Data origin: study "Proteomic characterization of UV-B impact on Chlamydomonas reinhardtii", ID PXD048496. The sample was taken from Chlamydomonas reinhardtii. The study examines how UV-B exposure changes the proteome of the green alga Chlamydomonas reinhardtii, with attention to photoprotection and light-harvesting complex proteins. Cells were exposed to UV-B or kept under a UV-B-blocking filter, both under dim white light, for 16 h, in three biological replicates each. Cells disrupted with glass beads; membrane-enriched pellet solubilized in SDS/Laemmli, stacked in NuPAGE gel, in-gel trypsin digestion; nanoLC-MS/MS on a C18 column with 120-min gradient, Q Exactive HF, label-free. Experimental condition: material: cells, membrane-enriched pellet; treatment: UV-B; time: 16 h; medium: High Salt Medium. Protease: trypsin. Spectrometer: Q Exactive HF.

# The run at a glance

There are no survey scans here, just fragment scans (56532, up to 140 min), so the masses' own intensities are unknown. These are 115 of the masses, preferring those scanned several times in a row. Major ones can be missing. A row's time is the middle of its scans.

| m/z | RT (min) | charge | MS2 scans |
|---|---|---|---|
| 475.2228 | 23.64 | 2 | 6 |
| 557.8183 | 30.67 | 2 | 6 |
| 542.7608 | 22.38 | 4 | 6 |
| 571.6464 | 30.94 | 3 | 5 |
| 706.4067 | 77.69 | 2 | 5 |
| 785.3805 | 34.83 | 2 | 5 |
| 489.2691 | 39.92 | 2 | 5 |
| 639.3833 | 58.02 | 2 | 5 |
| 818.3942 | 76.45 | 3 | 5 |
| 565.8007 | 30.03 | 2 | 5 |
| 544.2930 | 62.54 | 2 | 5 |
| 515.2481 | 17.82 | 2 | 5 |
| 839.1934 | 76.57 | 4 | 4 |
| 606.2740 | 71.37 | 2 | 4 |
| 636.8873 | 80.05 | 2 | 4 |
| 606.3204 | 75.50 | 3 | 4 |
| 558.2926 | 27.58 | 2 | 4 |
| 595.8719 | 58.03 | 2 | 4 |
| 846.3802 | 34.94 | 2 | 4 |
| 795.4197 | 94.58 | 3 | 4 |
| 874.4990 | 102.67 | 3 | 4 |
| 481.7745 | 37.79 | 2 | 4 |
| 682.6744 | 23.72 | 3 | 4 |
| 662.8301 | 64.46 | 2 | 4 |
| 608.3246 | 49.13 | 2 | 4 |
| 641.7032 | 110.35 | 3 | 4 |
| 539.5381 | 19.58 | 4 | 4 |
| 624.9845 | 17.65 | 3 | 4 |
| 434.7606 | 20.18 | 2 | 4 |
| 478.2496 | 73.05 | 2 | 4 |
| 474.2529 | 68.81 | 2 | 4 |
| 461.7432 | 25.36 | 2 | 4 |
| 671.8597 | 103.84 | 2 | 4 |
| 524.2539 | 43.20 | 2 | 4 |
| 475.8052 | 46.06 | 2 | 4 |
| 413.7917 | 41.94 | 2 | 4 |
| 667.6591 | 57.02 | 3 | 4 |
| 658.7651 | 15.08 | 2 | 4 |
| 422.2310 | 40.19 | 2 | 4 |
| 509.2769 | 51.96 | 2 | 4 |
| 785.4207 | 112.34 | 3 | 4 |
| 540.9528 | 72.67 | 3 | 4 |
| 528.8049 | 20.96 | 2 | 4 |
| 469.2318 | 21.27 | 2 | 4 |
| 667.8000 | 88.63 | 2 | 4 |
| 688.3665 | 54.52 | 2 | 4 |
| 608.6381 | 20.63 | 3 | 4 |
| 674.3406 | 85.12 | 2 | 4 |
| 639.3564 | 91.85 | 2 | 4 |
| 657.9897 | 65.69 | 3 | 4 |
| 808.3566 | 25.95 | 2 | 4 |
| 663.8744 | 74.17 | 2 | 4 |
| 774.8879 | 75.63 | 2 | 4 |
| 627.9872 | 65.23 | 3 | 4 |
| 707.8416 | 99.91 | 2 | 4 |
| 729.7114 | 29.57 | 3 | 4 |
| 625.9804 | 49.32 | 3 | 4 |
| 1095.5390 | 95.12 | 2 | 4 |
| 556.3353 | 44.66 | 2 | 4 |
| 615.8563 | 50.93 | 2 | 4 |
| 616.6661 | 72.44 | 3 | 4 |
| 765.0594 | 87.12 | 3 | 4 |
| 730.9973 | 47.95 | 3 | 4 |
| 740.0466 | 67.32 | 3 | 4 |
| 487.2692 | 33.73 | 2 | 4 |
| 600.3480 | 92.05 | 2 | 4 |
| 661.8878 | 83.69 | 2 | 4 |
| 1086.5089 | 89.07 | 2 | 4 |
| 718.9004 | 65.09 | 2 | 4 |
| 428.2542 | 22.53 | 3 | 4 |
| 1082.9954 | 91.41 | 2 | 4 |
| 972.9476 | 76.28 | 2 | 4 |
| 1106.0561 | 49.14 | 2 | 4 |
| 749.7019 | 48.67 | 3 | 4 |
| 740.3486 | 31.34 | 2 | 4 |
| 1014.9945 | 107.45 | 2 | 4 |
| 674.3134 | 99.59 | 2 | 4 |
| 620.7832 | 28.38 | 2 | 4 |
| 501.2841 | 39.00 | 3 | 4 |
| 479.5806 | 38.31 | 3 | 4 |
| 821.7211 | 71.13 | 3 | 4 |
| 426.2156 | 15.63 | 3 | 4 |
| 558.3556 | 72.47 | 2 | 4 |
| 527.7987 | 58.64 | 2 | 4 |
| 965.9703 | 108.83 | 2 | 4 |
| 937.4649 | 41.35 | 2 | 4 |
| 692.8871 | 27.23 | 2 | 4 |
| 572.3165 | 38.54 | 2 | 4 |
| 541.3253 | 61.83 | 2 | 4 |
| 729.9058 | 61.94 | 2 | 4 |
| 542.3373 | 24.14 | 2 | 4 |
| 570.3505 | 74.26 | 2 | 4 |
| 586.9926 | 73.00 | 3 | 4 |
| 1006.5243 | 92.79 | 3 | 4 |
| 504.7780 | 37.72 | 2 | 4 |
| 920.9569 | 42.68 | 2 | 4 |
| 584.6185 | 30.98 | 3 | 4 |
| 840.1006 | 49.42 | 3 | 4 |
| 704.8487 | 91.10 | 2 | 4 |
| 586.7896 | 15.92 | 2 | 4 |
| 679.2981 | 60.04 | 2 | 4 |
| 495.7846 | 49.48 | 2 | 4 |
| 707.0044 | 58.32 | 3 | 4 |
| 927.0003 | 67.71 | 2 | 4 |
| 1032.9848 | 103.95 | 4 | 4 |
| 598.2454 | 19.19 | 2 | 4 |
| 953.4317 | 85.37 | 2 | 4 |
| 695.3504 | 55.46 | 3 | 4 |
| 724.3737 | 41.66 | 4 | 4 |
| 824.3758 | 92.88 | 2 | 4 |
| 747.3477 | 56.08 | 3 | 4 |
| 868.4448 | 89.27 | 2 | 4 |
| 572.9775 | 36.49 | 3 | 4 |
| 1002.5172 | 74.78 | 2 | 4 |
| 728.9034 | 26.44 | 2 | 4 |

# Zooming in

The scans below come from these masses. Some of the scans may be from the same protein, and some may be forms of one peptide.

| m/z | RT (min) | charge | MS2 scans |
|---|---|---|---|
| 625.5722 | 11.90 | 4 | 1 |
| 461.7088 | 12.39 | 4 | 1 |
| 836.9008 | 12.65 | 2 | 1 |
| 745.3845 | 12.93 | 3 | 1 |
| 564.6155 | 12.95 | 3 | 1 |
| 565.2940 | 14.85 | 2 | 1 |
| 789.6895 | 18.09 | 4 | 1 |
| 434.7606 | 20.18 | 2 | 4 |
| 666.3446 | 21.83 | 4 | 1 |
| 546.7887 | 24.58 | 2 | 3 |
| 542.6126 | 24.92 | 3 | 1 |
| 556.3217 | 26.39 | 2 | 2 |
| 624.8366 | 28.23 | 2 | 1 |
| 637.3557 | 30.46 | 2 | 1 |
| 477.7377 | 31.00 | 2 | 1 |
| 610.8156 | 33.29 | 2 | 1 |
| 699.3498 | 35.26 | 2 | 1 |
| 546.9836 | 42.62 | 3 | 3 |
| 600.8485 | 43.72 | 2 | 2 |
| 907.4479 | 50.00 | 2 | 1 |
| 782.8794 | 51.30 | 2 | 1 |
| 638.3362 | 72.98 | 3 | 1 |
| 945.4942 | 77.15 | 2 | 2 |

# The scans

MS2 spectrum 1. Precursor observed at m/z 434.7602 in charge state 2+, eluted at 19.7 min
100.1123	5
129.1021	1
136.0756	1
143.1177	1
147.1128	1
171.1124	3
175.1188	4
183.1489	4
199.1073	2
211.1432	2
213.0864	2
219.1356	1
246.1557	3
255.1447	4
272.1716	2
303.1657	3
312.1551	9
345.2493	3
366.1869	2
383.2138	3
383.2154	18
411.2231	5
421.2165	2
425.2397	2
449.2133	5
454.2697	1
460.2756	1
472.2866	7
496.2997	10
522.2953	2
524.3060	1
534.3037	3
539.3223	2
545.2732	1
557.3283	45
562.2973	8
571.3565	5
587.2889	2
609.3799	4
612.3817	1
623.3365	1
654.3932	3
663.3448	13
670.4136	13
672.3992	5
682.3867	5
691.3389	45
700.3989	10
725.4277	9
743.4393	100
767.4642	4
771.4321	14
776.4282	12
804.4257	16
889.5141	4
Fragment assignments:
y1	147.1128
y3	345.2493
y4	460.2756
y5	557.3283
y6	670.4136
y7	767.4642
b2	199.1073
b6	623.3365
y1-H2O	129.1021
y5-H2O	539.3223
a2	171.1124
Candidate: TPLPDVVK
ID confidence: confident
Source protein: 40S ribosomal protein S3 (CHLRE_02g102250v5, A0A2K3E2C7)

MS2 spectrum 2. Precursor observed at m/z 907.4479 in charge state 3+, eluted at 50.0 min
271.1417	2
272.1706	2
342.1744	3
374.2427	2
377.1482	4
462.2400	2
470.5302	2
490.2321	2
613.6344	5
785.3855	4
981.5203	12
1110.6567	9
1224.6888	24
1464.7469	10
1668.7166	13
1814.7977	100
Fragment assignments:
y3	374.2427
y13	1464.7469
b3	271.1417
b4	342.1744
b8	785.3855
Candidate: AAQAVQSEGLGEDPHQGGPEQLFNLK
ID confidence: possible
Source protein: Putative rRNA methyltransferase (CHLRE_12g529500v5, A0A2K3D4Q6), if the peptide is right

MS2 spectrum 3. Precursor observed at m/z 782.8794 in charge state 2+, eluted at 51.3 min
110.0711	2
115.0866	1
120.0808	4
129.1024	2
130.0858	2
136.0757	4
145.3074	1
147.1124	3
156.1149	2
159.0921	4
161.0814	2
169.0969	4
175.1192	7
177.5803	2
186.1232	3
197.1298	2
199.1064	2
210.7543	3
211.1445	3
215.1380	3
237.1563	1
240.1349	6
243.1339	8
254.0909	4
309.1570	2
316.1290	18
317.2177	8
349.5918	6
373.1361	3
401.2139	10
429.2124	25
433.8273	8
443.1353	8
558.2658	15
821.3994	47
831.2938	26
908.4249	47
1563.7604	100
Fragment assignments:
y1	147.1124
y3	317.2177
y9	821.3994
y10	908.4249
b2	316.1290
b3	429.2124
y1-H2O	129.1024
y1-NH3	130.0858
a3	401.2139
int IE-CO	215.1380
int IE	243.1339
imm W	159.0921
Candidate: [Formyl]-TWIEVSGSSASDVAK
ID confidence: probable
Source protein: Translocon Sec61/SecY plug domain-containing protein (CHLRE_03g171350v5, A8IEL6)

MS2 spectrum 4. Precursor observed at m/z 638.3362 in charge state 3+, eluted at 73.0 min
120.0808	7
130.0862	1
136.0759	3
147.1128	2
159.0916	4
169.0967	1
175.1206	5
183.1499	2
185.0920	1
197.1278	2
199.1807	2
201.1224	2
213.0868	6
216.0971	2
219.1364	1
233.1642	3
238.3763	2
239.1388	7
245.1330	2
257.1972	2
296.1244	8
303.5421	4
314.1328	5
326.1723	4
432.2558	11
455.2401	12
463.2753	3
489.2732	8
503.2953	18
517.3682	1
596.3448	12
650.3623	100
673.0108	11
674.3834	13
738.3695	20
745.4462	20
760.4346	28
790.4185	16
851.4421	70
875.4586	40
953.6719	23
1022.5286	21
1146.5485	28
Fragment assignments:
y1	175.1206
y4	432.2558
y5	503.2953
y6	650.3623
b4	455.2401
b8	851.4421
b11-H2O	1146.5485
int PD-CO	185.0920
int TV	201.1224
int PD	213.0868
int PDT-H2O	296.1244
int PDT	314.1328
int LPD	326.1723
imm F	120.0808
Candidate: FAVHPDALPDTVFASIGR
ID confidence: probable
Source protein: Uncharacterized protein (CHLRE_09g392430v5, A0A2K3DEA0)

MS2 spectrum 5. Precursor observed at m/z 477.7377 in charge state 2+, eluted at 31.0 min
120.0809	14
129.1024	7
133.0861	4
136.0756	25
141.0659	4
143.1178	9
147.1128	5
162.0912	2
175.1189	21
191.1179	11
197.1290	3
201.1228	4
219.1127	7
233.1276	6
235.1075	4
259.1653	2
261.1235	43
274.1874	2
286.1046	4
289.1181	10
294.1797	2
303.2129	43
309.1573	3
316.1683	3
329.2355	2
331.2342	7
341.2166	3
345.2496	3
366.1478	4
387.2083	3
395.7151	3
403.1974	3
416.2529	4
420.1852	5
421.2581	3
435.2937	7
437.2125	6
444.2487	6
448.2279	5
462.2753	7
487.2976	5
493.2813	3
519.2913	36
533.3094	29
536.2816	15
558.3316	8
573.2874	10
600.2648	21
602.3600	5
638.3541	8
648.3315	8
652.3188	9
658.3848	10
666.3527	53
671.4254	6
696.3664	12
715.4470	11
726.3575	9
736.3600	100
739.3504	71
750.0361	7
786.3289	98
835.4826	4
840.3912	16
Fragment assignments:
y1	175.1189
y3	437.2125
y4	536.2816
y6	736.3600
b2	219.1127
y3-NH3	420.1852
a2	191.1179
imm F	120.0809
Candidate: AFAEVFDR
ID confidence: probable
Source protein: Fungal lipase-type domain-containing protein (CHLRE_01g002400v5, A0A2K3E4U8)

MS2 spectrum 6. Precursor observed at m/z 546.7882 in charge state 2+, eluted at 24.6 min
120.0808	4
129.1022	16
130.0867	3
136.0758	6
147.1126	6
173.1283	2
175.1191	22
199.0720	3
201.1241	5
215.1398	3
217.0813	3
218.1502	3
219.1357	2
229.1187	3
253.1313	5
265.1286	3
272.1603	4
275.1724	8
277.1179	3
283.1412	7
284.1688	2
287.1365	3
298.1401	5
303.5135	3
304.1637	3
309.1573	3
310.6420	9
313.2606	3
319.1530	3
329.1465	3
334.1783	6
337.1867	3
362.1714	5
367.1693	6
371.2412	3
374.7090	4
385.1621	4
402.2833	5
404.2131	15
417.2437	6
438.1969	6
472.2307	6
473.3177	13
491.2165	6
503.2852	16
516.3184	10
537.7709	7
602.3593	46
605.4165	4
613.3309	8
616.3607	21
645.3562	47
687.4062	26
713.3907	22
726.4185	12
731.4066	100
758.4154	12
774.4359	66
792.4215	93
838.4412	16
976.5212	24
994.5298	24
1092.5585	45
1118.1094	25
Fragment assignments:
y1	175.1191
y4	473.3177
y5	602.3593
y6	731.4066
b2	215.1398
b3	362.1714
b4	491.2165
y6-H2O	713.3907
a3	334.1783
Candidate: TLM[Oxidation]EELGKR
ID confidence: confident
Source protein: Glycosyl transferase CAP10 domain-containing protein (CHLRE_11g467670v5, A0A2K3D7M4)
Probable second peptide in the scan: ESVSALVEGAK [z=2] - y1 147.1126, b2 217.0813, y2 218.1502, y3 275.1724, y4 404.2131, y5 503.2852, y7 687.4062, y8 774.4359

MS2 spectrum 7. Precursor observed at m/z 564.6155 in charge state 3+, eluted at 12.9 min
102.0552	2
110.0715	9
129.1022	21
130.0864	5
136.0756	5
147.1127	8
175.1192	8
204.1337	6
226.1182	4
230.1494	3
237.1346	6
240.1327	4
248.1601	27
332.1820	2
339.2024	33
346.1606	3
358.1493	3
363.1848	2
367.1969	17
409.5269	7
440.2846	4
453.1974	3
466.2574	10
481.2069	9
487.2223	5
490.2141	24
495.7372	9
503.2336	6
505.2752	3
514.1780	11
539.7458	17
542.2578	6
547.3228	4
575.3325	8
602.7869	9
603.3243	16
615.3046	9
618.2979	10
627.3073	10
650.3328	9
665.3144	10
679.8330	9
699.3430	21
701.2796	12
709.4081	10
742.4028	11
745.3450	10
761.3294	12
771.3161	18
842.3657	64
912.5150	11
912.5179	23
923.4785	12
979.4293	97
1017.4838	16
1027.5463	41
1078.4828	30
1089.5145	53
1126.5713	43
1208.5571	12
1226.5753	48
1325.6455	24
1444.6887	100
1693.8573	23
Fragment assignments:
y1	147.1127
y2	248.1601
y3	363.1848
y7	761.3294
y10	1089.5145
y11	1226.5753
y12	1325.6455
b4	367.1969
b6	603.3243
b14	1444.6887
y1-H2O	129.1022
y1-NH3	130.0864
y2-H2O	230.1494
y3-NH3	346.1606
y11-H2O	1208.5571
a3	240.1327
a4	339.2024
a6	575.3325
int PGEDD	514.1780
imm E	102.0552
imm H	110.0715
Candidate: [Gln->pyro-Glu]-QVGVVHATRPGEDDTK
ID confidence: probable
Source protein: Histone deacetylase complex subunit SAP18 (CHLRE_09g404400v5, A0A2K3DCK4)

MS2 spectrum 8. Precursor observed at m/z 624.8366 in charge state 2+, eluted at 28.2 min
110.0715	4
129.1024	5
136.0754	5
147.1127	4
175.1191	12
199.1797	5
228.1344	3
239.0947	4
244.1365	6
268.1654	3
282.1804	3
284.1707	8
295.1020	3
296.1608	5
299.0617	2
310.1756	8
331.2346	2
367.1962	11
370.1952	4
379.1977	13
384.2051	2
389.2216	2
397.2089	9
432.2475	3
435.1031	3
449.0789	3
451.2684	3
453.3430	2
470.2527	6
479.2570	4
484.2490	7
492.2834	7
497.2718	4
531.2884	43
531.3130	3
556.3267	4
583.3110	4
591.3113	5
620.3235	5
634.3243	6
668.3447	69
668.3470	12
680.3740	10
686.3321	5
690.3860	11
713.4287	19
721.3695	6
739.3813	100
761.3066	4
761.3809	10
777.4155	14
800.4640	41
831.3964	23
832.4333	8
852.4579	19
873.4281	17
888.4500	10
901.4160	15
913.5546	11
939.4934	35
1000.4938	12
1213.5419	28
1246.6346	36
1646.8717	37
Fragment assignments:
y1	175.1191
y5	531.2884
y6	668.3470
y7	739.3813
y7^2+	370.1952
y8	852.4579
y9	939.4934
y9^2+	470.2527
b3	310.1756
b4	397.2089
b9	832.4333
y7-H2O	721.3695
b4-H2O	379.1977
b5-H2O	492.2834
a3	282.1804
int GGL	228.1344
imm H	110.0715
Candidate: [Gln->pyro-Glu]-QVVSIAHGGLER
ID confidence: confident
Source protein: Glutamate--cysteine ligase (CHLRE_02g077100v5, A8IA77)
Probable second peptide in the scan: RPTEVSC[Carbamidomethyl]AVM[Oxidation]SGQYLSPAELKR [z=4] - b4 484.2490, y6 713.4287, y7 800.4640, b8 901.4160

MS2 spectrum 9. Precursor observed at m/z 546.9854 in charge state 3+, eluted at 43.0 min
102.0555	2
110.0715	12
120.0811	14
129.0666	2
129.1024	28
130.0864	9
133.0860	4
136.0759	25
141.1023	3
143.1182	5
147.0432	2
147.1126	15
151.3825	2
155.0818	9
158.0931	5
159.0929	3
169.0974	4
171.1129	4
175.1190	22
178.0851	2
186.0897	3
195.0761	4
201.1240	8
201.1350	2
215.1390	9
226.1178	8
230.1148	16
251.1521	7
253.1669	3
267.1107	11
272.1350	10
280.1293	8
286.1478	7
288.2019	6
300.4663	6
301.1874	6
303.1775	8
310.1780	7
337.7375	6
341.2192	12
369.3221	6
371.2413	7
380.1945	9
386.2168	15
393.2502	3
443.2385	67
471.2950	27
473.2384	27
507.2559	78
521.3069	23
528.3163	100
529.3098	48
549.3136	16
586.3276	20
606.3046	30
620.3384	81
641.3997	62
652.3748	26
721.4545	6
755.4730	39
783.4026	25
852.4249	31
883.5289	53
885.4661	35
Fragment assignments:
y1	147.1126
y4	471.2950
y6	641.3997
y8	883.5289
b2	230.1148
b5	528.3163
b8	885.4661
b8^2+	443.2385
y1-H2O	129.1024
y1-NH3	130.0864
imm E	102.0555
Candidate: TQIGKVEEILGPINK
ID confidence: confident
Source protein: H/ACA ribonucleoprotein complex subunit (CHLRE_13g567850v5, A0A2K3CZF8)

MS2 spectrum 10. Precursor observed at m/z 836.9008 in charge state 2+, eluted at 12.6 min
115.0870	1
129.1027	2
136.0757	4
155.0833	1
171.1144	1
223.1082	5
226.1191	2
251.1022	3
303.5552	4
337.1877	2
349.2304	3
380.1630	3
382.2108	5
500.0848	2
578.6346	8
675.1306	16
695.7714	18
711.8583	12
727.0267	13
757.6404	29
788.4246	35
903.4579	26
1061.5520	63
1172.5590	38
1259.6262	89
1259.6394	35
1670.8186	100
Fragment assignments:
y7	788.4246
y8	903.4579
y10	1061.5520
y12	1259.6394
y13^2+	711.8583
b2	251.1022
a2	223.1082
imm Y	136.0757
Candidate: SYYPTSADASNVNKR
ID confidence: probable
Source protein: Uncharacterized protein (CHLRE_06g264350v5, A8HWZ6)

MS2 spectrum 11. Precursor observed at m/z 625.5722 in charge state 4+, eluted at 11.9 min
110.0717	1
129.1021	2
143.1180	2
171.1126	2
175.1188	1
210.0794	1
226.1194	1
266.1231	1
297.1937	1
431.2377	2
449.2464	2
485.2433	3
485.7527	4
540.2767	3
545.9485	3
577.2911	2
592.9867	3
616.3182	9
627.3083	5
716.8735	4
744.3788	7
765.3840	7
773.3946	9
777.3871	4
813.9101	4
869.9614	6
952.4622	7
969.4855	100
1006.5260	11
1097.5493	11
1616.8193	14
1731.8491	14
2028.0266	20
Fragment assignments:
y1	175.1188
y4	431.2377
y6	616.3182
y7	744.3788
y9	969.4855
y9^2+	485.2433
y10	1097.5493
y14^2+	773.3946
y15	1616.8193
y16	1731.8491
y19	2028.0266
b2	171.1126
y9-NH3	952.4622
a2	143.1180
int QP	226.1194
int HQ	266.1231
int PAK	297.1937
imm H	110.0717
Candidate: VAATEPAKDAPTLHQPQQGQGQAR
ID confidence: probable
Source protein: RRM domain-containing protein (CHLRE_02g095101v5, A0A2K3E1R0)

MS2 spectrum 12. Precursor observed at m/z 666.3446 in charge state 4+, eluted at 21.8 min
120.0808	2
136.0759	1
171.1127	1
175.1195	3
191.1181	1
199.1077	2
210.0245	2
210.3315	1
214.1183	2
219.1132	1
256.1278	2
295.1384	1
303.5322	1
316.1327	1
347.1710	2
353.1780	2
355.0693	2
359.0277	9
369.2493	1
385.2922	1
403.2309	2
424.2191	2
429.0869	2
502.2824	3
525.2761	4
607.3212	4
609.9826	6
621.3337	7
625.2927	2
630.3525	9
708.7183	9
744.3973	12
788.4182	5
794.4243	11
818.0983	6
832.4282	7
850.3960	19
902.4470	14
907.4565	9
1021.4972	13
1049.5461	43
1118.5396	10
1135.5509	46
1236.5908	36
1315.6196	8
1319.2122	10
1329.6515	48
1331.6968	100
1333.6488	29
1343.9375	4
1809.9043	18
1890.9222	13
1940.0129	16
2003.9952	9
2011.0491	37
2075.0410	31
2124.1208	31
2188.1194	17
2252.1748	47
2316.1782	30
Fragment assignments:
y1	175.1195
y8	907.4565
y13^2+	744.3973
y17	1890.9222
y18	2003.9952
y19	2075.0410
y20	2188.1194
b2	219.1132
b3	347.1710
b12	1331.6968
b21	2316.1782
y18-CH4SO	1940.0129
y19-CH4SO	2011.0491
y20-CH4SO	2124.1208
y21-CH4SO	2252.1748
a2	191.1181
int LAIA	369.2493
imm F	120.0808
imm Y	136.0759
Candidate: FAQQLAIAM[Oxidation]ANRPPTERPYGSTAR
ID confidence: probable
Source protein: Uncharacterized protein (CHLRE_06g278104v5, A0A2K3DNW8)

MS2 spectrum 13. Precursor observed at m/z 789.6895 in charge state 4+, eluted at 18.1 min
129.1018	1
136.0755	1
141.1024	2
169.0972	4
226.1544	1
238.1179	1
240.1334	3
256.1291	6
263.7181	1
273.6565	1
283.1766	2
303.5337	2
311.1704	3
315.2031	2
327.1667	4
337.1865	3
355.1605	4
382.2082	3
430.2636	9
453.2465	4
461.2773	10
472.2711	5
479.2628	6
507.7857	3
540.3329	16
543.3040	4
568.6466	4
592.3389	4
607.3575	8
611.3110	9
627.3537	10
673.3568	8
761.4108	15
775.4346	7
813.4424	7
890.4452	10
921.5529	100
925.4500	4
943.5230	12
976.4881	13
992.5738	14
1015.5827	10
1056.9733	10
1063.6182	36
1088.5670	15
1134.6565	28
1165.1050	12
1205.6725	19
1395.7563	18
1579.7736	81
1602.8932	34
Fragment assignments:
y3	315.2031
y10	921.5529
y10^2+	461.2773
y11	992.5738
y12	1063.6182
y13	1134.6565
y19	1602.8932
b3	256.1291
b4	327.1667
y1-H2O	129.1018
b3-H2O	238.1179
int APA	240.1334
int APAA	311.1704
int APAP	337.1865
int PAAAA	382.2082
int PAAAAA	453.2465
int PAPAAA	479.2628
Candidate: SAPAPAAAKPAPAPAAAAAPASAAAAAAPAAAAPKPAK
ID confidence: possible
Source protein: tRNA-binding domain-containing protein (CHLRE_07g326950v5, A0A2K3DJL0), if the peptide is right

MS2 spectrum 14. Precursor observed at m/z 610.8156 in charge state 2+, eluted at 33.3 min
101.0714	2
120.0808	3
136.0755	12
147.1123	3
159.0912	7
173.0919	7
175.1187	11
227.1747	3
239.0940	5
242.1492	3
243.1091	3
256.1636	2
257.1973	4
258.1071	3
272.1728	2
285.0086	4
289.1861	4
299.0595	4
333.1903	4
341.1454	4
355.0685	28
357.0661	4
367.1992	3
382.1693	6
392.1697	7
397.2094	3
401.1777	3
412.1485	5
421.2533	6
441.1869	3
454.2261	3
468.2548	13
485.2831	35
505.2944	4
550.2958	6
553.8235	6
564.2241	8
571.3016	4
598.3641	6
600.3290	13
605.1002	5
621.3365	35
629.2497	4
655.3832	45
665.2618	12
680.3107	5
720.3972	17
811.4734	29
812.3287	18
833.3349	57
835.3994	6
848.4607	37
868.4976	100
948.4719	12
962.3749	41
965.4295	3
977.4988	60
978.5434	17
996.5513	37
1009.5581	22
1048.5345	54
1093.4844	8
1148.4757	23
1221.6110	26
Fragment assignments:
y1	175.1187
y3	421.2533
y4	550.2958
y5	621.3365
y6	720.3972
y7	848.4607
y8	977.4988
y9	1048.5345
b2	173.0919
imm Q	101.0714
imm F	120.0808
Candidate: TAAEQVAEFVR
ID confidence: confident
Source protein: Uncharacterized protein (CHLRE_03g180000v5, A0A2K3DXP4)

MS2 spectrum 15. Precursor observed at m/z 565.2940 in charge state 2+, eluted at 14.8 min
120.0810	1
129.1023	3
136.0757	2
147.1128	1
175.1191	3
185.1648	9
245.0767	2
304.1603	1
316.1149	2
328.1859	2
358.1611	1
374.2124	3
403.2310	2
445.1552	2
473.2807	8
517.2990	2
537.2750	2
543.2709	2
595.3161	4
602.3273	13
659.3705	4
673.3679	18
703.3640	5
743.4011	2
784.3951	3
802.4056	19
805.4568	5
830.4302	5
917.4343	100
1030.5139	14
Fragment assignments:
y1	175.1191
y4	374.2124
y5	473.2807
y6	602.3273
y7	673.3679
y8	802.4056
y9	917.4343
y10	1030.5139
b3	328.1859
y8-H2O	784.3951
a2	185.1648
int DE	245.0767
int DEA	316.1149
int LDE	358.1611
int DEAE	445.1552
Candidate: VLDEAEVAAGR
ID confidence: confident
Source protein: NADPH:adrenodoxin oxidoreductase, mitochondrial (CHLRE_13g562550v5, A0A2K3CZ17)

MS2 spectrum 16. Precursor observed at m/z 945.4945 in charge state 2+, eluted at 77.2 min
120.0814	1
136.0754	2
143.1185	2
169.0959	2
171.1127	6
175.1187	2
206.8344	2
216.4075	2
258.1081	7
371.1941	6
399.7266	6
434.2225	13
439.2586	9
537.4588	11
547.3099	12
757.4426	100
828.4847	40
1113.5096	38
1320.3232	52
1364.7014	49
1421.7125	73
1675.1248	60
Fragment assignments:
y4	434.2225
y5	547.3099
y7	757.4426
y8	828.4847
b2	171.1127
a2	143.1185
int AAD	258.1081
int AADL	371.1941
imm Y	136.0754
Candidate: VAADLGGSDYLAPIIDATK
ID confidence: probable
Source protein: Uncharacterized protein (CHLRE_09g392430v5, A0A2K3DEA0)

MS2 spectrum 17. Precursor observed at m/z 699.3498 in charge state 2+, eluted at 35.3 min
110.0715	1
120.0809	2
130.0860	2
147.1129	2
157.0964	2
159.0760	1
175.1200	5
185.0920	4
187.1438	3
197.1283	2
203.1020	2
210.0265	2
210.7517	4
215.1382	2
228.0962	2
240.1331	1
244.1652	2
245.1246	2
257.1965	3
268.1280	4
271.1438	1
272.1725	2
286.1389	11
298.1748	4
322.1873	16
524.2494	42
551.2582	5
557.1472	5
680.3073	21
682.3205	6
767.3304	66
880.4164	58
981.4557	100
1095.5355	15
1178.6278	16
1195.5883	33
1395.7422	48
Fragment assignments:
y1	175.1200
y2	322.1873
y4	551.2582
y5	680.3073
y6	767.3304
y7	880.4164
y8	981.4557
y10	1195.5883
b2	203.1020
b2-H2O	185.0920
b3-H2O	286.1389
int TL-CO	187.1438
int TL-H2O	197.1283
int TL	215.1382
imm F	120.0809
Candidate: TTTLTLSENDFR
ID confidence: confident
Source protein: Uncharacterized protein (CHLRE_12g497850v5, A8JGL0)

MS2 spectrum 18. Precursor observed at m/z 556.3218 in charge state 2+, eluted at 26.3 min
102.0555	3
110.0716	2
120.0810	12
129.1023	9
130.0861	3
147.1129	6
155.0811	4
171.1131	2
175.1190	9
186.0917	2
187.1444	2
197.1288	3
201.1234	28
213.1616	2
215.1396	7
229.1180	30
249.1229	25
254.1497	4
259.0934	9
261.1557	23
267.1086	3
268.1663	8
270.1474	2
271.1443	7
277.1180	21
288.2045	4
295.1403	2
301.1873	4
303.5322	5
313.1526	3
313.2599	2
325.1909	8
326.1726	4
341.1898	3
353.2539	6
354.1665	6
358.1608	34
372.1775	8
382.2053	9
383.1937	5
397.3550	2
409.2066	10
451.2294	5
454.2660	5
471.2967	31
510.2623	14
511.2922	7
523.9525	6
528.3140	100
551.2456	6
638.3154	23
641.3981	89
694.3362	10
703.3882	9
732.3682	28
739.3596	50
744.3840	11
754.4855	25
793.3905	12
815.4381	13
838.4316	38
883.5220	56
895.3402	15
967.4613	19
Relative to scan 9, the neutral mass is about 527.31 Da lighter. Recurring here: scan 9's y1, y4, y6 and y8. Moved by the same mass: scan 9's b8 to 358.1608 (b3 here).
Fragment assignments:
y1	147.1129
y2	261.1557
y4	471.2967
y5	528.3140
y6	641.3981
y7	754.4855
y8	883.5220
b2	229.1180
b3	358.1608
y1-H2O	129.1023
y1-NH3	130.0861
y4-NH3	454.2660
y5-NH3	511.2922
a2	201.1234
int GP	155.0811
int LG	171.1131
int EE	259.0934
int LGP	268.1663
int EEI-H2O	354.1665
int EEI	372.1775
int GPIN	382.2053
imm E	102.0555
Candidate: VEEILGPINK
ID confidence: confident
Source protein: H/ACA ribonucleoprotein complex subunit (CHLRE_13g567850v5, A0A2K3CZF8)

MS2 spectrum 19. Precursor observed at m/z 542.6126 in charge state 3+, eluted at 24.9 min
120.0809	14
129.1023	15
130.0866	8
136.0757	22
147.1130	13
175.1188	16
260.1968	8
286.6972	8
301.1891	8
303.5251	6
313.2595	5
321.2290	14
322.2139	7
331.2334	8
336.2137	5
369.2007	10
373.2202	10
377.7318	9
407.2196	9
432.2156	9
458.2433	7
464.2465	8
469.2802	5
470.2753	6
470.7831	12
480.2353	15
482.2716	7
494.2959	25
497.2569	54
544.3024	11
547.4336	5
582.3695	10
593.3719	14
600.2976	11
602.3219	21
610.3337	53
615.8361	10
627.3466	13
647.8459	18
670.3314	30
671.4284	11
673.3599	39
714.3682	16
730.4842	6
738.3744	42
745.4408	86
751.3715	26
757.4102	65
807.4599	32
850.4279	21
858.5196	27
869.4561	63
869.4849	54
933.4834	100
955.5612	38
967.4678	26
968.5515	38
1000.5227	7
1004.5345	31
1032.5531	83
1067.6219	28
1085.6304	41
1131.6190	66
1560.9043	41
Fragment assignments:
y1	175.1188
y3	369.2007
y4	497.2569
y5	610.3337
y6	757.4102
b6	738.3744
y4-NH3	480.2353
b4-H2O	464.2465
imm F	120.0809
Candidate: [Gln->pyro-Glu]-QLKEQQMFIQGHR
ID confidence: confident
Source protein: Translocon Sec61/SecY plug domain-containing protein (CHLRE_03g171350v5, A8IEL6)

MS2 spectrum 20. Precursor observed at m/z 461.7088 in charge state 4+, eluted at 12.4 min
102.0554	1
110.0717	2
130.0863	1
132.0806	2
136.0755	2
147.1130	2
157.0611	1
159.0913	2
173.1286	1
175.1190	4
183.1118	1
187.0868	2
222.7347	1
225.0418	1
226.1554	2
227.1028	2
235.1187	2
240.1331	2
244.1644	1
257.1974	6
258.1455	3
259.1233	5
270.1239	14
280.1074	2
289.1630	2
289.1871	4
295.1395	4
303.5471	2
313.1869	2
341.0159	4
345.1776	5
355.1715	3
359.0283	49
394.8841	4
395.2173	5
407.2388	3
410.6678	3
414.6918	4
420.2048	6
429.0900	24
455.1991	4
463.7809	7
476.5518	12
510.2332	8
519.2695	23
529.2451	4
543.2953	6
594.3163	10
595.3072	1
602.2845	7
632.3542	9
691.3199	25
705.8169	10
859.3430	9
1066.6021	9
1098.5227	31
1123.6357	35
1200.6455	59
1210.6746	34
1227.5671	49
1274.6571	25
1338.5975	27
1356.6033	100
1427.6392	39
Fragment assignments:
y1	175.1190
y2	289.1630
y3	420.2048
y4	519.2695
y6	691.3199
y7^2+	414.6918
y9	1098.5227
y10	1227.5671
y11	1356.6033
y12	1427.6392
y12^3+	476.5518
y13^3+	510.2332
y11-H2O	1338.5975
y12-NH3^2+	705.8169
a1	102.0554
imm H	110.0717
imm W	159.0913
Candidate: EWTAEENRHGDVMNR
ID confidence: confident
Source protein: Uncharacterized protein (CHLRE_17g701700v5, A8IQB8)

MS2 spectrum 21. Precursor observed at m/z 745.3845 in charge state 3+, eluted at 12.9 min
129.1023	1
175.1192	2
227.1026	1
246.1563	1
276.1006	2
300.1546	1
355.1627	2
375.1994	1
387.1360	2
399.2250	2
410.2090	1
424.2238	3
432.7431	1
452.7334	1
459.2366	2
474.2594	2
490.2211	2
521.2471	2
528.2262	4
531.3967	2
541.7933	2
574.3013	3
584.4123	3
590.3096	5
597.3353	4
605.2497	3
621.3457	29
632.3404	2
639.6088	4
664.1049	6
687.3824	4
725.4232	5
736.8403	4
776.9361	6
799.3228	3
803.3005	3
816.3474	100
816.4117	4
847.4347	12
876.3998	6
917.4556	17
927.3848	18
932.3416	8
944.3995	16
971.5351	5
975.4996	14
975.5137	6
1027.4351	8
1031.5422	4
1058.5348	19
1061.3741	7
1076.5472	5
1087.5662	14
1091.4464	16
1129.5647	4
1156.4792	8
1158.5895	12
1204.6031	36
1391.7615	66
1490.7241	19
Fragment assignments:
y6	590.3096
y8	816.4117
y9	917.4556
y9^2+	459.2366
y11	1087.5662
y12	1158.5895
b5	621.3457
b7	847.4347
b7^2+	424.2238
b8	975.4996
b9	1076.5472
b10^2+	574.3013
b11	1204.6031
y1-H2O	129.1023
b9-H2O	1058.5348
b10-H2O	1129.5647
int PEQ	355.1627
int PETAE	528.2262
Candidate: VIRHDPEQTAGITPETAEAAK
ID confidence: probable
Source protein: Uncharacterized protein (CHLRE_10g418450v5, A0A2K3D902)
Probable second peptide in the scan: KADDDEEEEAEEEEPVIKK [z=3] - y5 584.4123, b7 803.3005, b8 932.3416, y8 971.5351

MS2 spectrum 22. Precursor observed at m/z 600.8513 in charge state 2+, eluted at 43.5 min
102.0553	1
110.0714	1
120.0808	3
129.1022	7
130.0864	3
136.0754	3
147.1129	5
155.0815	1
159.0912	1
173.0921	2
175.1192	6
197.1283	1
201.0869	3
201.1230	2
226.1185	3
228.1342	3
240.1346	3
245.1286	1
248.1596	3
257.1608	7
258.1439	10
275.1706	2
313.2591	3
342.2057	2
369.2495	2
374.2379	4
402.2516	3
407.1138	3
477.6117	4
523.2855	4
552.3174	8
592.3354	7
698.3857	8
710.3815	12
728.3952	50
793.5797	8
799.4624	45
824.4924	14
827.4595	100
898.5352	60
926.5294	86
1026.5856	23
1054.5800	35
Fragment assignments:
y1	147.1129
y2	275.1706
y3	374.2379
b6	728.3952
b7	827.4595
b8	926.5294
b9	1054.5800
y1-H2O	129.1022
y1-NH3	130.0864
y2-H2O	257.1608
y2-NH3	258.1439
b4-NH3	523.2855
b6-H2O	710.3815
a7	799.4624
a8	898.5352
a9	1026.5856
p-NH3^2+	592.3354
int VQ	228.1342
imm E	102.0553
Candidate: [Formyl]-IRELTSVVQK
ID confidence: unlikely
Source protein: 40S ribosomal protein S3 (CHLRE_02g102250v5, A0A2K3E2C7), if the peptide is right

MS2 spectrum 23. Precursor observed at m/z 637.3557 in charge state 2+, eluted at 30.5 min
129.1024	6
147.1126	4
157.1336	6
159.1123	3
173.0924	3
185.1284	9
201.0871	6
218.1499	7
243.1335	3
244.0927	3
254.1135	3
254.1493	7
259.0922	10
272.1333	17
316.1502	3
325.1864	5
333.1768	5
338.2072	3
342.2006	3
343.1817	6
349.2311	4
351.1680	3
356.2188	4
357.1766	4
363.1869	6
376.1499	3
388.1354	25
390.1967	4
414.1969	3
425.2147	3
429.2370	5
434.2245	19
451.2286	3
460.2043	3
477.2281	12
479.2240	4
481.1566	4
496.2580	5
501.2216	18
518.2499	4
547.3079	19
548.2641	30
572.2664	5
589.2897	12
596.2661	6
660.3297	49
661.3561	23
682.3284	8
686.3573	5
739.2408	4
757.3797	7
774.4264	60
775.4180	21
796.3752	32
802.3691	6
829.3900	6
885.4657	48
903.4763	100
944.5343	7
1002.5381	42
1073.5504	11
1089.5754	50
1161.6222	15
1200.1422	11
Fragment assignments:
y1	147.1126
y3	363.1869
y4	477.2281
y5	548.2641
y6	661.3561
y7	774.4264
y8	903.4763
y9	1002.5381
y10	1089.5754
b2	185.1284
y1-H2O	129.1024
y4-NH3	460.2043
y8-H2O	885.4657
b3-H2O	254.1493
a2	157.1336
int EL	243.1335
int SVE	316.1502
int ELL-H2O	338.2072
int VEL	342.2006
int ELL	356.2188
Candidate: IASVELLANSEK
ID confidence: confident
Source protein: tRNA-binding domain-containing protein (CHLRE_07g326950v5, A0A2K3DJL0)
Probable second peptide in the scan: EAAVQDIITDAK [z=2] - b2 201.0871, y2 218.1499, y3 333.1768, y4 434.2245, y5 547.3079, y7 775.4180

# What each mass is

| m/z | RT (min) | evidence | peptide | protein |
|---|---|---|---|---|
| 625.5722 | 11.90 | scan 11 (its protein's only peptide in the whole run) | VAATEPAKDAPTLHQPQQGQGQAR | RRM domain-containing protein (A0A2K3E1R0) (rests on one peptide) |
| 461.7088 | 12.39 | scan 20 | EWTAEENRHGDVMNR | Uncharacterized protein (A8IQB8) |
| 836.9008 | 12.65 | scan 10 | SYYPTSADASNVNKR | Uncharacterized protein (A8HWZ6) |
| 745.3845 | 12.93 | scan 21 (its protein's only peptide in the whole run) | VIRHDPEQTAGITPETAEAAK | Uncharacterized protein (A0A2K3D902) (rests on one peptide) |
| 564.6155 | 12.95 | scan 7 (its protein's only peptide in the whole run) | [Gln->pyro-Glu]-QVGVVHATRPGEDDTK | Histone deacetylase complex subunit SAP18 (A0A2K3DCK4) (rests on one peptide) |
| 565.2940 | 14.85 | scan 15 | VLDEAEVAAGR | NADPH:adrenodoxin oxidoreductase, mitochondrial (A0A2K3CZ17) |
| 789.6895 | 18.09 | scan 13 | SAPAPAAAKPAPAPAAAAAPASAAAAAAPAAAAPKPAK (uncertain) | tRNA-binding domain-containing protein (A0A2K3DJL0), if the peptide is right |
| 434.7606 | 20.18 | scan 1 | TPLPDVVK | 40S ribosomal protein S3 (A0A2K3E2C7) |
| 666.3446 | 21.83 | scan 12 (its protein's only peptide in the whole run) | FAQQLAIAM[Oxidation]ANRPPTERPYGSTAR | Uncharacterized protein (A0A2K3DNW8) (rests on one peptide) |
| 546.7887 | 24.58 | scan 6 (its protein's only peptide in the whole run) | TLM[Oxidation]EELGKR | Glycosyl transferase CAP10 domain-containing protein (A0A2K3D7M4) (rests on one peptide) |
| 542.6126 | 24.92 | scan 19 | [Gln->pyro-Glu]-QLKEQQMFIQGHR | Translocon Sec61/SecY plug domain-containing protein (A8IEL6) |
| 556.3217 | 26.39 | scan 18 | VEEILGPINK | H/ACA ribonucleoprotein complex subunit (A0A2K3CZF8) |
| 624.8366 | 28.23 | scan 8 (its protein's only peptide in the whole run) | [Gln->pyro-Glu]-QVVSIAHGGLER | Glutamate--cysteine ligase (A8IA77) (rests on one peptide) |
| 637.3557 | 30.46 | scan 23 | IASVELLANSEK | tRNA-binding domain-containing protein (A0A2K3DJL0) |
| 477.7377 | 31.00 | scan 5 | AFAEVFDR | Fungal lipase-type domain-containing protein (A0A2K3E4U8) |
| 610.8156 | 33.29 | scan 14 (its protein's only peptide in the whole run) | TAAEQVAEFVR | Uncharacterized protein (A0A2K3DXP4) (rests on one peptide) |
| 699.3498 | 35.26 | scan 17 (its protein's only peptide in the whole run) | TTTLTLSENDFR | Uncharacterized protein (A8JGL0) (rests on one peptide) |
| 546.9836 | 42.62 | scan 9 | TQIGKVEEILGPINK | H/ACA ribonucleoprotein complex subunit (A0A2K3CZF8) |
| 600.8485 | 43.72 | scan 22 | [Formyl]-IRELTSVVQK (only a guess) | 40S ribosomal protein S3 (A0A2K3E2C7), if the peptide is right |
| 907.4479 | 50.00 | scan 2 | AAQAVQSEGLGEDPHQGGPEQLFNLK (uncertain) | Putative rRNA methyltransferase (A0A2K3D4Q6), if the peptide is right |
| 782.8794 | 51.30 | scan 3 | [Formyl]-TWIEVSGSSASDVAK | Translocon Sec61/SecY plug domain-containing protein (A8IEL6) |
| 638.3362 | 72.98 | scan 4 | FAVHPDALPDTVFASIGR | Uncharacterized protein (A0A2K3DEA0) |
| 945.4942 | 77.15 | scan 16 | VAADLGGSDYLAPIIDATK | Uncharacterized protein (A0A2K3DEA0) |

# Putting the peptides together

- Scans 3 and 19: 2 peptides of Translocon Sec61/SecY plug domain-containing protein (CHLRE_03g171350v5, A8IEL6). These scans cover residues 379-406 of its 476 residues.
- Scans 4 and 16: 2 peptides of Uncharacterized protein (CHLRE_09g392430v5, A0A2K3DEA0). These scans cover residues 97-115 and 244-261 of its 322 residues.
- Scans 9 and 18: 2 peptides of H/ACA ribonucleoprotein complex subunit (CHLRE_13g567850v5, A0A2K3CZF8). These scans cover residues 89-103 of its 220 residues.